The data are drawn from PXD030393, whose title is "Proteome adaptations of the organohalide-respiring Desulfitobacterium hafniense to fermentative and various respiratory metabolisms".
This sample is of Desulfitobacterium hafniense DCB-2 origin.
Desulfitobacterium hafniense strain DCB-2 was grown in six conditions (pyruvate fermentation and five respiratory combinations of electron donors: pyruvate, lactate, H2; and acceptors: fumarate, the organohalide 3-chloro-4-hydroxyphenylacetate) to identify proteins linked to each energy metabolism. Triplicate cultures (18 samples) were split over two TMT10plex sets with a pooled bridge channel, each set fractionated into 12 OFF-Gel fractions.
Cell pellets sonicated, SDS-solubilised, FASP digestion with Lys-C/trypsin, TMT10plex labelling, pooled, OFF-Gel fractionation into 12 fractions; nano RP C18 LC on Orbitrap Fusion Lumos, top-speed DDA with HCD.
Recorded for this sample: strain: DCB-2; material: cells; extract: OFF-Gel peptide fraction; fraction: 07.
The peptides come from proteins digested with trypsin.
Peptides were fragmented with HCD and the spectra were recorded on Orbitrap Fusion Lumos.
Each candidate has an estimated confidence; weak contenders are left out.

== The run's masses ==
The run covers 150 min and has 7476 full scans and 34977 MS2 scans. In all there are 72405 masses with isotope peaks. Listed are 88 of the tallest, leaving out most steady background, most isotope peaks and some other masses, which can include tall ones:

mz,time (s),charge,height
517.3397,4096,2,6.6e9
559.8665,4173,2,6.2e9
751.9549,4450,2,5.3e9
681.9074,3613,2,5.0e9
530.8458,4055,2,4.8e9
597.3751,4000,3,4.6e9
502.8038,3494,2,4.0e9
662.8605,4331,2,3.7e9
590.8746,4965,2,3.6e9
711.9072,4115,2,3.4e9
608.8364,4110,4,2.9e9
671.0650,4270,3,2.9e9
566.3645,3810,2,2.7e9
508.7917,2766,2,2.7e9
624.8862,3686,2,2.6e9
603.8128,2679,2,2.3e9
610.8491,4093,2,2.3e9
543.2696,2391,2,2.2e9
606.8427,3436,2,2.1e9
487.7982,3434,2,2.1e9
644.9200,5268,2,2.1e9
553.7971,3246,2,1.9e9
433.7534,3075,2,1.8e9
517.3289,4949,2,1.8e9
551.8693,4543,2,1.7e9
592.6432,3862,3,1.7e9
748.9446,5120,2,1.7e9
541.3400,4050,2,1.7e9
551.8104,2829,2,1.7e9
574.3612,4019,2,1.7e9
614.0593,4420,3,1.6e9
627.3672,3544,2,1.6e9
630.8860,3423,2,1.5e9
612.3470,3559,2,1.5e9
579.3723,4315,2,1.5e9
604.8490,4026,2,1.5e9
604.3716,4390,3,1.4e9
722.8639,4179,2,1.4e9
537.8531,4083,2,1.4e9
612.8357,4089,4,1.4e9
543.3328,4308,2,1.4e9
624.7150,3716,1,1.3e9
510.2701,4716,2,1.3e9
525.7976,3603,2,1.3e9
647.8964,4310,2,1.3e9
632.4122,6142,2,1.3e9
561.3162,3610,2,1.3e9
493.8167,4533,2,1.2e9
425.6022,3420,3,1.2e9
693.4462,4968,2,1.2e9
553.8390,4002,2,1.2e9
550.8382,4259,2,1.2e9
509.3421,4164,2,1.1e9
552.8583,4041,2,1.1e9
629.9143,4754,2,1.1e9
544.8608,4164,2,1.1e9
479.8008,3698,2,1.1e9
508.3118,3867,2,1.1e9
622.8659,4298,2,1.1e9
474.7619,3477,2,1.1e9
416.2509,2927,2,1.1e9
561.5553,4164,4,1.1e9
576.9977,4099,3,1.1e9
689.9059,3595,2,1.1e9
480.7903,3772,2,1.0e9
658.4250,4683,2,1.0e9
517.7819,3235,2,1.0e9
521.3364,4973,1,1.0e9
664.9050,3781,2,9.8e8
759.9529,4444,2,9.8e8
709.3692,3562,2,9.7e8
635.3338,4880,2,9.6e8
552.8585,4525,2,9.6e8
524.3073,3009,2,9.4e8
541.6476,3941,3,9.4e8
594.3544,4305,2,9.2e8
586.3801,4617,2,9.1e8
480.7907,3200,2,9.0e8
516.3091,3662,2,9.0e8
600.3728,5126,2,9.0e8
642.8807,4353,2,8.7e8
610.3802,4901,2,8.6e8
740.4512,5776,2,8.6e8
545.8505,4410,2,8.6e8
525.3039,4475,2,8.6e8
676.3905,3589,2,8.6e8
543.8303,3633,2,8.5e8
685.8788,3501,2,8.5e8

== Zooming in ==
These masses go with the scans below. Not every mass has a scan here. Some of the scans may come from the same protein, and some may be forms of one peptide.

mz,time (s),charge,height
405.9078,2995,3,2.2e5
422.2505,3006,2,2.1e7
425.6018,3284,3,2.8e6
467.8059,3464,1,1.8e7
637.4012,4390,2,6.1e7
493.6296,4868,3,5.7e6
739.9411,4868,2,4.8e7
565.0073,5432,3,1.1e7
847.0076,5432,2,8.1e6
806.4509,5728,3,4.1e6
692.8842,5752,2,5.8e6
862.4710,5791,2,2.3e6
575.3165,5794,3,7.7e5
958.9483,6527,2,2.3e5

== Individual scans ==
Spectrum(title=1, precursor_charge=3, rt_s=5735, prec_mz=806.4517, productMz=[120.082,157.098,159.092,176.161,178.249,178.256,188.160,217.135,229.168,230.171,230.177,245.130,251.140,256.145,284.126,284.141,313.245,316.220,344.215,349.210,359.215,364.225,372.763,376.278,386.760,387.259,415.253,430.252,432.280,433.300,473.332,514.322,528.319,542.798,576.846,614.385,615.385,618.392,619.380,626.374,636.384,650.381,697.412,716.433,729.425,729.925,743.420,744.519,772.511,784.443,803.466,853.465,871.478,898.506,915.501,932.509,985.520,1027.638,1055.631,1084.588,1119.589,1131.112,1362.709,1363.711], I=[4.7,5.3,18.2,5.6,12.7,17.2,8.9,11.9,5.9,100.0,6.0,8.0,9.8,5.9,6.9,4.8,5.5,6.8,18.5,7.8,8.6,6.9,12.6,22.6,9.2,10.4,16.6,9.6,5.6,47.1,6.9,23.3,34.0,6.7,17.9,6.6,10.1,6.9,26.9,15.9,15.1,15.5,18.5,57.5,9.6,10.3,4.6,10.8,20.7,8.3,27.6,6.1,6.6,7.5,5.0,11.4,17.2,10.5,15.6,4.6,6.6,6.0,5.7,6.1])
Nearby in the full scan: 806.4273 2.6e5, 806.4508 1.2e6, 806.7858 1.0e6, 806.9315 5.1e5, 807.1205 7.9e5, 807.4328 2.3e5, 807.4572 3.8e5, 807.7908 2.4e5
Fragment annotation: whole tag = 230.171 | y4 = 716.433 | y2 = 433.300 | b6++ = 528.319 | y5 = 803.466 | y3 = 619.380 | y1 = 376.278 | b3 = 772.511 | b1 = 344.215 | W immonium = 159.092 | b7++ = 576.846 | b2 = 415.253 | b6 = 1055.631 | b8++ = 650.381 | internal-PF-CO = 217.135 | y6 = 932.509 | a3 = 744.519 | a6 = 1027.638 | a2 = 387.259 | b3++ = 386.760 | internal-PF = 245.130 | internal-PGE = 284.126 | a1 = 316.220 | y9 isotope = 1363.711 | internal-PW-CO = 256.145 | y9 = 1362.709 | internal-PW = 284.141 | F immonium = 120.082 | b9++ = 743.420
Ranked matches:
1. (tmt)-NAK(tmt)PGEPFWESPWGK(tmt) (prob. 0.99)

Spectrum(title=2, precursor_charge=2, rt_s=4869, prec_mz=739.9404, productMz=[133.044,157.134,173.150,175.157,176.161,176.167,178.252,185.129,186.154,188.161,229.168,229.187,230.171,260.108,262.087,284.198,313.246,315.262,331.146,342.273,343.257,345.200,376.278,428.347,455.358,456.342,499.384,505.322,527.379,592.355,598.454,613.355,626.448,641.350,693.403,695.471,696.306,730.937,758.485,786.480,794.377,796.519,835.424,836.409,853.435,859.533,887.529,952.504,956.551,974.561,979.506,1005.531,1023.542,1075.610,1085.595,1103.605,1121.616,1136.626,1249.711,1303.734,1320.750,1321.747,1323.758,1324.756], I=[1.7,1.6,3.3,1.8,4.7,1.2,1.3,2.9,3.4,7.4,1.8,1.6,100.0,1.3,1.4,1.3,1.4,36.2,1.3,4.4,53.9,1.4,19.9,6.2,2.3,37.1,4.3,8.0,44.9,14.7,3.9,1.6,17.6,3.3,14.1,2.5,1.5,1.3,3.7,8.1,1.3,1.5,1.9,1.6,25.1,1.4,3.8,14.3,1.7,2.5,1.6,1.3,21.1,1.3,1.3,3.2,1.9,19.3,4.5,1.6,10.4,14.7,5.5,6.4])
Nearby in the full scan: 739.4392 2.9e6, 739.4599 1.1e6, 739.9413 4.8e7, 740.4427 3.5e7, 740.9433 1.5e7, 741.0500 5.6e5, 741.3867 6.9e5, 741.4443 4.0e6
Fragment annotation: whole tag = 230.171 | b1 = 343.257 | b3 = 527.379 | b2 = 456.342 | a1 = 315.262 | y5 = 853.435 | y7 = 1023.542 | y1 = 376.278 | y8 = 1136.626 | b4 = 626.448 | y3 = 592.355 | y6 = 952.504 | y4 = 693.403 | b5 = 786.480 | y2 = 505.322 | a2 = 428.347 | a3 = 499.384 | a4 = 598.454 | b6 = 887.529 | a5 = 758.485 | b8 = 1103.605 | internal-IA = 185.129 | b7 = 974.561 | y5-H2O = 835.424 | C(cam) immonium = 133.044 | b7-H2O = 956.551 | y5-NH3 = 836.409 | internal-IA-CO = 157.134 | a6 = 859.533 | internal-C(cam)T = 262.087 | b8-H2O = 1085.595 | internal-VC(cam) = 260.108 | internal-AVC(cam) = 331.146 | a8 = 1075.610 | parent-H2O++ = 730.937 | internal-IAV = 284.198 | y7-H2O = 1005.531
Ranked matches:
1. (tmt)-IIAVC(cam)TSEK(tmt) (prob. 0.99)

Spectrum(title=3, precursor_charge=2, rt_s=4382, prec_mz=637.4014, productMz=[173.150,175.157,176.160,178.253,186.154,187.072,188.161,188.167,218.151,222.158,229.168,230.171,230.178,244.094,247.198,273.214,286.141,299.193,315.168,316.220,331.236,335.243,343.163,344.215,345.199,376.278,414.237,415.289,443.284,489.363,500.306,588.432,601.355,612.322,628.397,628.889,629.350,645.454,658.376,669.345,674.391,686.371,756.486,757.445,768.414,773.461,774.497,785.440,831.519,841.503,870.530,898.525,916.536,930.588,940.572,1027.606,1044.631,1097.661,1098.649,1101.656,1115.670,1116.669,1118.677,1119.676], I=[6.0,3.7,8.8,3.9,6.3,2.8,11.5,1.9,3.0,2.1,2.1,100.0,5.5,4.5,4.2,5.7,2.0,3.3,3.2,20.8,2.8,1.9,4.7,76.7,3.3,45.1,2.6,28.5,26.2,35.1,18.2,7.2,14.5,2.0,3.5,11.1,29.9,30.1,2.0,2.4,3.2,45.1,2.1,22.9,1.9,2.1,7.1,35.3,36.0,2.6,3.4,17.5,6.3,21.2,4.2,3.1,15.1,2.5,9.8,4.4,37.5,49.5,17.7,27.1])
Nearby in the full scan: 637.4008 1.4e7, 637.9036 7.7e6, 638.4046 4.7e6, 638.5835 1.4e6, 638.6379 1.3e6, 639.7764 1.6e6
Fragment annotation: whole tag = 230.171 | b1 = 344.215 | y1 = 376.278 | b5 = 686.371 | y6 = 831.519 | b6 = 785.440 | y2 = 489.363 | y4 = 645.454 | b4 = 629.350 | a2 = 415.289 | b2 = 443.284 | a6 = 757.445 | y7 = 930.588 | a1 = 316.220 | b3 = 500.306 | b7 = 898.525 | a4 = 601.355 | parent-NH3++ = 628.889 | y3 = 588.432 | y5 = 774.497 | internal-VGEG = 343.163 | internal-GEG = 244.094 | parent-H2O++ = 628.397 | a7 = 870.530 | internal-GE = 187.072 | b5-NH3 = 669.345 | y5-H2O = 756.486 | internal-VGE = 286.141 | b4-NH3 = 612.322 | a5 = 658.376 | b6-NH3 = 768.414
Ranked matches:
1. (tmt)-NVGEGVLK(tmt) (prob. 0.99)

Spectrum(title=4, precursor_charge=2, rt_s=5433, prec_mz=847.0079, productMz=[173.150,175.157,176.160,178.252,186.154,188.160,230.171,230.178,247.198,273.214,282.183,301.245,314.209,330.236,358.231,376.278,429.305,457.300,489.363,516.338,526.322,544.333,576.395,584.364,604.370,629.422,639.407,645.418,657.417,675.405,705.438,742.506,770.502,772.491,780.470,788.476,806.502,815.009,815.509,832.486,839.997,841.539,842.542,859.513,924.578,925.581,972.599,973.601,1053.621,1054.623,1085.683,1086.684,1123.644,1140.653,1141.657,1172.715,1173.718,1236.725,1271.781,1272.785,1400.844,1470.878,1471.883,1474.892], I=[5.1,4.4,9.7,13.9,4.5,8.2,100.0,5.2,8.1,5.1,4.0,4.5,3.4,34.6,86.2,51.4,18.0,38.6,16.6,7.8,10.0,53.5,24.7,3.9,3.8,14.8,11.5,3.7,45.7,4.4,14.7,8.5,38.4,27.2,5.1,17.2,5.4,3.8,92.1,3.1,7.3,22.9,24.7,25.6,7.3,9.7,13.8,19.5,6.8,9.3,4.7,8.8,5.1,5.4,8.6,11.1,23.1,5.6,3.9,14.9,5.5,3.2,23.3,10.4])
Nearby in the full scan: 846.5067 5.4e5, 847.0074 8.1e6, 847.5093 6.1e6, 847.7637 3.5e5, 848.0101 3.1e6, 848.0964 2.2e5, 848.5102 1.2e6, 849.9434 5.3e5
Fragment annotation: whole tag = 230.171 | b1 = 358.231 | b3 = 544.333 | y1 = 376.278 | b4 = 657.417 | b2 = 457.300 | b5 = 770.502 | a1 = 330.236 | y6-CH4SO = 859.513 | b6 isotope = 842.542 | y3 = 576.395 | b6 = 841.539 | a2 = 429.305 | y5-CH4SO = 788.476 | y2 = 489.363 | a4 = 629.422 | y4 = 705.438 | y7-CH4SO = 972.599 | b4-H2O = 639.407 | y9-CH4SO = 1172.715 | b3-H2O = 526.322 | a5 = 742.506 | a3 = 516.338 | b7-CH4SO = 924.578 | b8-CH4SO = 1053.621 | y9 = 1236.725 | b9-CH4SO = 1140.653 | y8-CH4SO = 1085.683 | y10-CH4SO = 1271.781 | parent-CH4SO++ = 815.009 | internal-SLL = 314.209
Ranked matches:
1. (tmt)-QVSLLAM(ox)ESIK(tmt) (prob. 0.99)

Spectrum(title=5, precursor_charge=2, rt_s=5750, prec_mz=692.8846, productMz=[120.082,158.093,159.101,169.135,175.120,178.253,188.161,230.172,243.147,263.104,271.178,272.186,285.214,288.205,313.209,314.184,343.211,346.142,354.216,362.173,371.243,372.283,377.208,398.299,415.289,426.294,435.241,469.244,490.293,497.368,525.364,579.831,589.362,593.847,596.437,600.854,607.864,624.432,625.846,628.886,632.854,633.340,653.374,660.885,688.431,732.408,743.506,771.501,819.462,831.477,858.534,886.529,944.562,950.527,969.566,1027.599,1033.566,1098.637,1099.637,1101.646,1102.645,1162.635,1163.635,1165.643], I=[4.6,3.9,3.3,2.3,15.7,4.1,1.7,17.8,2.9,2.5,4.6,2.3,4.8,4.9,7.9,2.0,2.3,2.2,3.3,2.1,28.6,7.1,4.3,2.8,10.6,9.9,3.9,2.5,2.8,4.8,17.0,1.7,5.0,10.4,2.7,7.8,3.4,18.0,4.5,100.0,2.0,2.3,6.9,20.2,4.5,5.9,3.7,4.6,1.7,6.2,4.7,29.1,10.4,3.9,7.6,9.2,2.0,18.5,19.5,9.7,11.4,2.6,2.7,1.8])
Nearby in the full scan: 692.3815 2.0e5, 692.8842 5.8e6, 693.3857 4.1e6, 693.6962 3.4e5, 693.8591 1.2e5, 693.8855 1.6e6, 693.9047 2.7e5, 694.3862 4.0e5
Fragment annotation: b6-CH4SO = 886.529 | y3-CH4SO = 371.243 | parent-CH4SO++ = 660.885 | b4-CH4SO = 624.432 | whole tag = 230.172 | b3-CH4SO = 525.364 | y1 = 175.120 | y8-CH4SO = 944.562 | b2-CH4SO = 426.294 | y7-CH4SO = 831.477 | y6-CH4SO = 732.408 | b3 = 589.362 | y2 = 288.205 | b5-CH4SO = 771.501 | F immonium = 120.082 | y2-NH3 = 271.178 | b4 = 688.431 | b1 = 377.208 | y1-NH3 = 158.093 | y3 = 435.241 | b6 = 950.527 | b2 = 490.293 | y5-CH4SO = 633.340 | b7-CH4SO = 1033.566
Ranked matches:
1. (tmt)-M(ox)LVVFDM(ox)IR (prob. 0.90)

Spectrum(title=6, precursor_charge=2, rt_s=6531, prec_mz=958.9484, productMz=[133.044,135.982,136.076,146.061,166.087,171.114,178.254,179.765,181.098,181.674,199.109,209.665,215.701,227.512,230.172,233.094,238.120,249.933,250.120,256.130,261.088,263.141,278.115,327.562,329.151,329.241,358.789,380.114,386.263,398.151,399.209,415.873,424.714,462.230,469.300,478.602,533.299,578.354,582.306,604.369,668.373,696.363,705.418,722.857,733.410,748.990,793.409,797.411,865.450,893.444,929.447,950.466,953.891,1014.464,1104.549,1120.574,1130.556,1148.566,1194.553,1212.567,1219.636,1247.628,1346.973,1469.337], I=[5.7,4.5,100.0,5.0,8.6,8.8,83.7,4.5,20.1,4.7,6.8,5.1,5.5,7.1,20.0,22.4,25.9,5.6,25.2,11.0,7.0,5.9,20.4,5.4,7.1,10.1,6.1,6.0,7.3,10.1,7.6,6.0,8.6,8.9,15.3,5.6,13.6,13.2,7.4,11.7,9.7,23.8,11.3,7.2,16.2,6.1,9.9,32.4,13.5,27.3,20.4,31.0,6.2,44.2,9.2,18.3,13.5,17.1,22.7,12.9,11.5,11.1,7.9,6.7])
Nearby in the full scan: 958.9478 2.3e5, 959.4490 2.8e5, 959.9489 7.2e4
Fragment annotation: Y immonium = 136.076 | b7 = 1014.464 | b5 = 797.411 | b7-CH4SO = 950.466 | b6-CH4SO = 893.444 | internal-GPT-H2O = 238.120 | b4 = 696.363 | b9-H2O = 1194.553 | whole tag = 230.172 | b9-CH4SO = 1148.566 | b5-CH4SO = 733.410 | b3-CH4SO = 469.300 | b3 = 533.299 | b9 = 1212.567 | b10-CH4SO = 1247.628 | internal-GPT = 256.130 | b1 = 329.241 | y1 = 166.087 | b2 = 386.263 | y2 = 329.151 | C(cam) immonium = 133.044
Ranked matches:
1. (tmt)-VGM(ox)YTC(cam)GPTVYNYF (prob. 0.99)

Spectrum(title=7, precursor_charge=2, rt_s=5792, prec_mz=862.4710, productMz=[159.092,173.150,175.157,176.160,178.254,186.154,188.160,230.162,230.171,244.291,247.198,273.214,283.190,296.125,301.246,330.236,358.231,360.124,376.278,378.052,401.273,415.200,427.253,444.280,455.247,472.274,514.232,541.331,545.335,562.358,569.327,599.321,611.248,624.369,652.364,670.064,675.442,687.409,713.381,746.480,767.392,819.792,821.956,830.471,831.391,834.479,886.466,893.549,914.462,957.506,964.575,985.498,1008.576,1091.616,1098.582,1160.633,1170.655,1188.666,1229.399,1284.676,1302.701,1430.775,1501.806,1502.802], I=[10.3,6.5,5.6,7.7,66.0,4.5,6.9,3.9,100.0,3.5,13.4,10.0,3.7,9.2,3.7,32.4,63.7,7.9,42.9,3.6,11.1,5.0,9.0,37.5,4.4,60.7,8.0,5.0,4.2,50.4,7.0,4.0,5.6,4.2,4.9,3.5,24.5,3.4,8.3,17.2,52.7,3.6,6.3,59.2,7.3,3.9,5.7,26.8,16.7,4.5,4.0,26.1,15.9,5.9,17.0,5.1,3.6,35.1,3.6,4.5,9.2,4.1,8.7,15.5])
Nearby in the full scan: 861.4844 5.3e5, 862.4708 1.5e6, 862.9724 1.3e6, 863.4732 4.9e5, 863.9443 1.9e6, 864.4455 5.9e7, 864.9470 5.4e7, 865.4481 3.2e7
Fragment annotation: whole tag = 230.171 | b1 = 358.231 | b2 = 472.274 | parent-CH4SO++ = 830.471 | b5-CH4SO = 767.392 | y2 = 562.358 | y1 = 376.278 | a2 = 444.280 | y8-CH4SO = 1188.666 | a1 = 330.236 | y5 = 893.549 | b7-CH4SO = 985.498 | y3 = 675.442 | y4 = 746.480 | b8-CH4SO = 1098.582 | b6-CH4SO = 914.462 | y6 = 1008.576 | W immonium = 159.092 | internal-PM(ox)D = 360.124 | b5 = 831.391 | b3 = 569.327 | y7-CH4SO = 1091.616 | a3 = 541.331 | b4-CH4SO = 652.364 | b2-NH3 = 455.247 | y2-NH3 = 545.335
Ranked matches:
1. (tmt)-QNPM(ox)DFALWK(tmt) (prob. 0.99)

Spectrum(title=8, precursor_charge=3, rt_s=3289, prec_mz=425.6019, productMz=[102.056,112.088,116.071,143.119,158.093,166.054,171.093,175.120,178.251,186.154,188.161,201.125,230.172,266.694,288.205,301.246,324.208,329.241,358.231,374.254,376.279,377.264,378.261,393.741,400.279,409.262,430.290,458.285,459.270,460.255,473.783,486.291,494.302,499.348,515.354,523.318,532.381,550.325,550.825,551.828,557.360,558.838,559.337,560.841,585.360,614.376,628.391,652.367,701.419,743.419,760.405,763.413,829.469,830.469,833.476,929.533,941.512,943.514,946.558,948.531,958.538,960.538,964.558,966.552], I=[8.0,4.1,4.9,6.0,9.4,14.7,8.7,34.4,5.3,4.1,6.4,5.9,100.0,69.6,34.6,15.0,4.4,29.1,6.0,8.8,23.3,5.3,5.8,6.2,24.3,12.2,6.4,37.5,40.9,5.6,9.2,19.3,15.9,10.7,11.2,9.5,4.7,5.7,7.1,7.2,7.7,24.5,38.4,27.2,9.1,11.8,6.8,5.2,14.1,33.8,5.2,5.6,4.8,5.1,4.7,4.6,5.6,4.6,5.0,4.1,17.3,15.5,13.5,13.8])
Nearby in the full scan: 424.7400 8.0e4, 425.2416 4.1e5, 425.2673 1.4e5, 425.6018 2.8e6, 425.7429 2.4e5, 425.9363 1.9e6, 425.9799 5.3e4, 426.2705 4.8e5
Fragment annotation: whole tag = 230.172 | y2++ = 266.694 | b2 = 458.285 | b5 = 743.419 | b1 = 329.241 | y1 = 376.279 | a1 = 301.246 | y4-NH3 = 701.419 | y5++ = 409.262 | b4 = 614.376 | y2-NH3 = 515.354 | y6++ = 473.783 | E immonium = 102.056 | b3 = 557.360 | a2 = 430.290 | y6 = 946.558 | y2 = 532.381 | y6-NH3 = 929.533 | R-NH3 immonium = 112.088
Ranked matches:
1. (tmt)-VEVGERK(tmt) (prob. 0.99)

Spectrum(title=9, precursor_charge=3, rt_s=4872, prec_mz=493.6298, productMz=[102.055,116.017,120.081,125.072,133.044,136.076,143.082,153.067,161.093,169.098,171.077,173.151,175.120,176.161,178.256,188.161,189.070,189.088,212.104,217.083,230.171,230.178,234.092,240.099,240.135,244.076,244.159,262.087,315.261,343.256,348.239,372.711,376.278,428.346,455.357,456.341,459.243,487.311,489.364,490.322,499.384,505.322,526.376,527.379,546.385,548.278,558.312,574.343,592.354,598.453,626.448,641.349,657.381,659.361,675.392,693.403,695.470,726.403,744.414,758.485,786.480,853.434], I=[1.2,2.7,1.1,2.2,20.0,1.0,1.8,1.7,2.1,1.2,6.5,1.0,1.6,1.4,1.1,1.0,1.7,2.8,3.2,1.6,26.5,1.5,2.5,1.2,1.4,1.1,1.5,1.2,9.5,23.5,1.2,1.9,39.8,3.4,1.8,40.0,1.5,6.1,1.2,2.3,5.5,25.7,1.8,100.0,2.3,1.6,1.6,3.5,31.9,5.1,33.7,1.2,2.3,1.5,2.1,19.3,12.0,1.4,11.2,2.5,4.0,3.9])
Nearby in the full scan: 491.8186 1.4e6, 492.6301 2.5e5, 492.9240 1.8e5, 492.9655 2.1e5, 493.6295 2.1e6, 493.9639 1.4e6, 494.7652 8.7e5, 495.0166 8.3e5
Same neutral mass as scan 2, at another charge and at about the same time. The peaks in common include that scan's b3, b4, b5, y1, y2, y3, y4 and y5.
Fragment annotation: b3 = 527.379 | b2 = 456.341 | y1 = 376.278 | b4 = 626.448 | y3 = 592.354 | whole tag = 230.171 | y2 = 505.322 | b1 = 343.256 | C(cam) immonium = 133.044 | y4 = 693.403 | a1 = 315.261 | internal-TS-H2O = 171.077 | y2-H2O = 487.311 | a3 = 499.384 | a4 = 598.453 | b5 = 786.480 | y5 = 853.434 | y3-H2O = 574.343 | a2 = 428.346 | internal-TS = 189.088 | a5 = 758.485 | internal-C(cam)T-CO = 234.092 | y4-H2O = 675.392 | internal-TS-CO = 161.093 | internal-SE = 217.083 | y2-H2O++ = 244.159 | E immonium = 102.055 | internal-C(cam)T = 262.087 | internal-C(cam)T-H2O = 244.076
Ranked matches:
1. (tmt)-IIAVC(cam)TSEK(tmt) (prob. 0.99)

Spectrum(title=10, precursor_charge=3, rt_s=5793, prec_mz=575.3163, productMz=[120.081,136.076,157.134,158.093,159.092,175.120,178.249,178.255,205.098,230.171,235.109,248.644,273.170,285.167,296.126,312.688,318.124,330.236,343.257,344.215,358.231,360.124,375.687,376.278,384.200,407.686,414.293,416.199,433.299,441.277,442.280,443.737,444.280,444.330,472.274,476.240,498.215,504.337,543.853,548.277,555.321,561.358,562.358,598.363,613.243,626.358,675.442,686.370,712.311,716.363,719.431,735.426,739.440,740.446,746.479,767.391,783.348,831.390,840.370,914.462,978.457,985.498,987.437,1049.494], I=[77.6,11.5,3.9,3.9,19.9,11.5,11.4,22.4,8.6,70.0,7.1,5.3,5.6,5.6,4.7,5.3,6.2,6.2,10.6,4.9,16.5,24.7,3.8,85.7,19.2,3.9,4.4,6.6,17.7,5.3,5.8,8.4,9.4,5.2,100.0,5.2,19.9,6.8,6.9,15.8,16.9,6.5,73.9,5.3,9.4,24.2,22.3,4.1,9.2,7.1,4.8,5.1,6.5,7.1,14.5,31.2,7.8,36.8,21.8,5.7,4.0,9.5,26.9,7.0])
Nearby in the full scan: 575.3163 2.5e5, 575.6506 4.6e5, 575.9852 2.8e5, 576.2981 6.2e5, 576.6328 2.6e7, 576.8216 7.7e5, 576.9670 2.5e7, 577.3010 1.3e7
The same neutral mass as scan 7, in a different charge state and at about the same time. The peaks in common include that scan's b1, b2, b5, y1, y2, y3 and y4.
Fragment annotation: b2 = 472.274 | y1 = 376.278 | F immonium = 120.081 | y2 = 562.358 | whole tag = 230.171 | b5 = 831.390 | b5-CH4SO = 767.391 | internal-PM(ox)D = 360.124 | y3 = 675.442 | W immonium = 159.092 | b1 = 358.231 | y4 = 746.479 | b7-CH4SO = 985.498 | a2 = 444.280 | b4 = 716.363 | b7 = 1049.494 | a1 = 330.236 | b6-CH4SO = 914.462 | y2-NH3++ = 273.170 | b6 = 978.457
Ranked matches:
1. (tmt)-QNPM(ox)DFALWK(tmt) (prob. 0.99)

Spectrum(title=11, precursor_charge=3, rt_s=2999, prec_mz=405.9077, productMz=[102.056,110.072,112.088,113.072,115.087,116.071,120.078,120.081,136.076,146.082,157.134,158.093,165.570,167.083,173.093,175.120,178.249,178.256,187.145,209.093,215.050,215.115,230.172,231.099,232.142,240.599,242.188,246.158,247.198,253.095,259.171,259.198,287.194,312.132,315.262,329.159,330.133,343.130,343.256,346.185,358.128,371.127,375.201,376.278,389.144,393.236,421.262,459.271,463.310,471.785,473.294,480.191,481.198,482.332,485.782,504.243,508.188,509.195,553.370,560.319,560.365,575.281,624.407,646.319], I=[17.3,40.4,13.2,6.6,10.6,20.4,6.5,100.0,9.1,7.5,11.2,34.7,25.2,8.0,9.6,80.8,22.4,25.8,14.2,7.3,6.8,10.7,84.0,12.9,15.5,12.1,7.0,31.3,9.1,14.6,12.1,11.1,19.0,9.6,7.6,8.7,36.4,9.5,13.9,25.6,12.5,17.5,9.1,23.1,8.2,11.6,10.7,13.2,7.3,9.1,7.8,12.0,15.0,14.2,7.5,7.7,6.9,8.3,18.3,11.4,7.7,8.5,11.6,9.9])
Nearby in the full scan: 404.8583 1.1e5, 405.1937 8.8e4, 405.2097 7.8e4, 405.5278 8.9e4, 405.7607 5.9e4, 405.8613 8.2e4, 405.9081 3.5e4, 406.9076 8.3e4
Fragment annotation: whole tag = 230.172 | y1 = 175.120 | internal-AEE = 330.133 | y1-NH3 = 158.093 | y2 = 246.158 | b3-NH3 = 553.370 | E immonium = 102.056 | b2-NH3 = 482.332 | b1 = 343.256 | R-NH3 immonium = 112.088 | b4-NH3 = 624.407 | b6++ = 421.262 | y6 = 646.319 | y3 = 375.201 | y5 = 575.281 | y4 = 504.243 | a1 = 315.262 | b7++ = 485.782
Ranked matches:
1. (tmt)-LRAAAEEAR (prob. 0.99)

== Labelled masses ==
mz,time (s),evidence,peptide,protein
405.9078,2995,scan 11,(tmt)-LRAAAEEAR,cysS
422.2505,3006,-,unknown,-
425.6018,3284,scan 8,(tmt)-VEVGERK(tmt),cysS
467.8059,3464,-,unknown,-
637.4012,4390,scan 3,(tmt)-NVGEGVLK(tmt),MOSC domain containing protein (B8FNT3)
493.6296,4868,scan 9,(tmt)-IIAVC(cam)TSEK(tmt),MOSC domain containing protein (B8FNT3)
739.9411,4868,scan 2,(tmt)-IIAVC(cam)TSEK(tmt),MOSC domain containing protein (B8FNT3)
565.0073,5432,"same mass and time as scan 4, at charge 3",(tmt)-QVSLLAM(ox)ESIK(tmt),MOSC domain containing protein (B8FNT3)
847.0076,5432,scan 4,(tmt)-QVSLLAM(ox)ESIK(tmt),MOSC domain containing protein (B8FNT3)
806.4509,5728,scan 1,(tmt)-NAK(tmt)PGEPFWESPWGK(tmt),cysS
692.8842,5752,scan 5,(tmt)-M(ox)LVVFDM(ox)IR,cysS
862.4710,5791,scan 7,(tmt)-QNPM(ox)DFALWK(tmt),cysS
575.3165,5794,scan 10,(tmt)-QNPM(ox)DFALWK(tmt),cysS
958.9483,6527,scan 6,(tmt)-VGM(ox)YTC(cam)GPTVYNYF,cysS

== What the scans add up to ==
- Scans 1, 5, 6, 7, 8, 10 and 11: 6 peptides of Cysteine--tRNA ligase (cysS, B8G1U2). These scans cover residues 24-37, 44-52, 169-200 and 347-355 of its 477 residues.
- Scans 2, 3, 4 and 9: 3 peptides of MOSC domain containing protein (Dhaf_1402, B8FNT3). These scans cover residues 4-12, 19-26 and 43-53 of its 144 residues.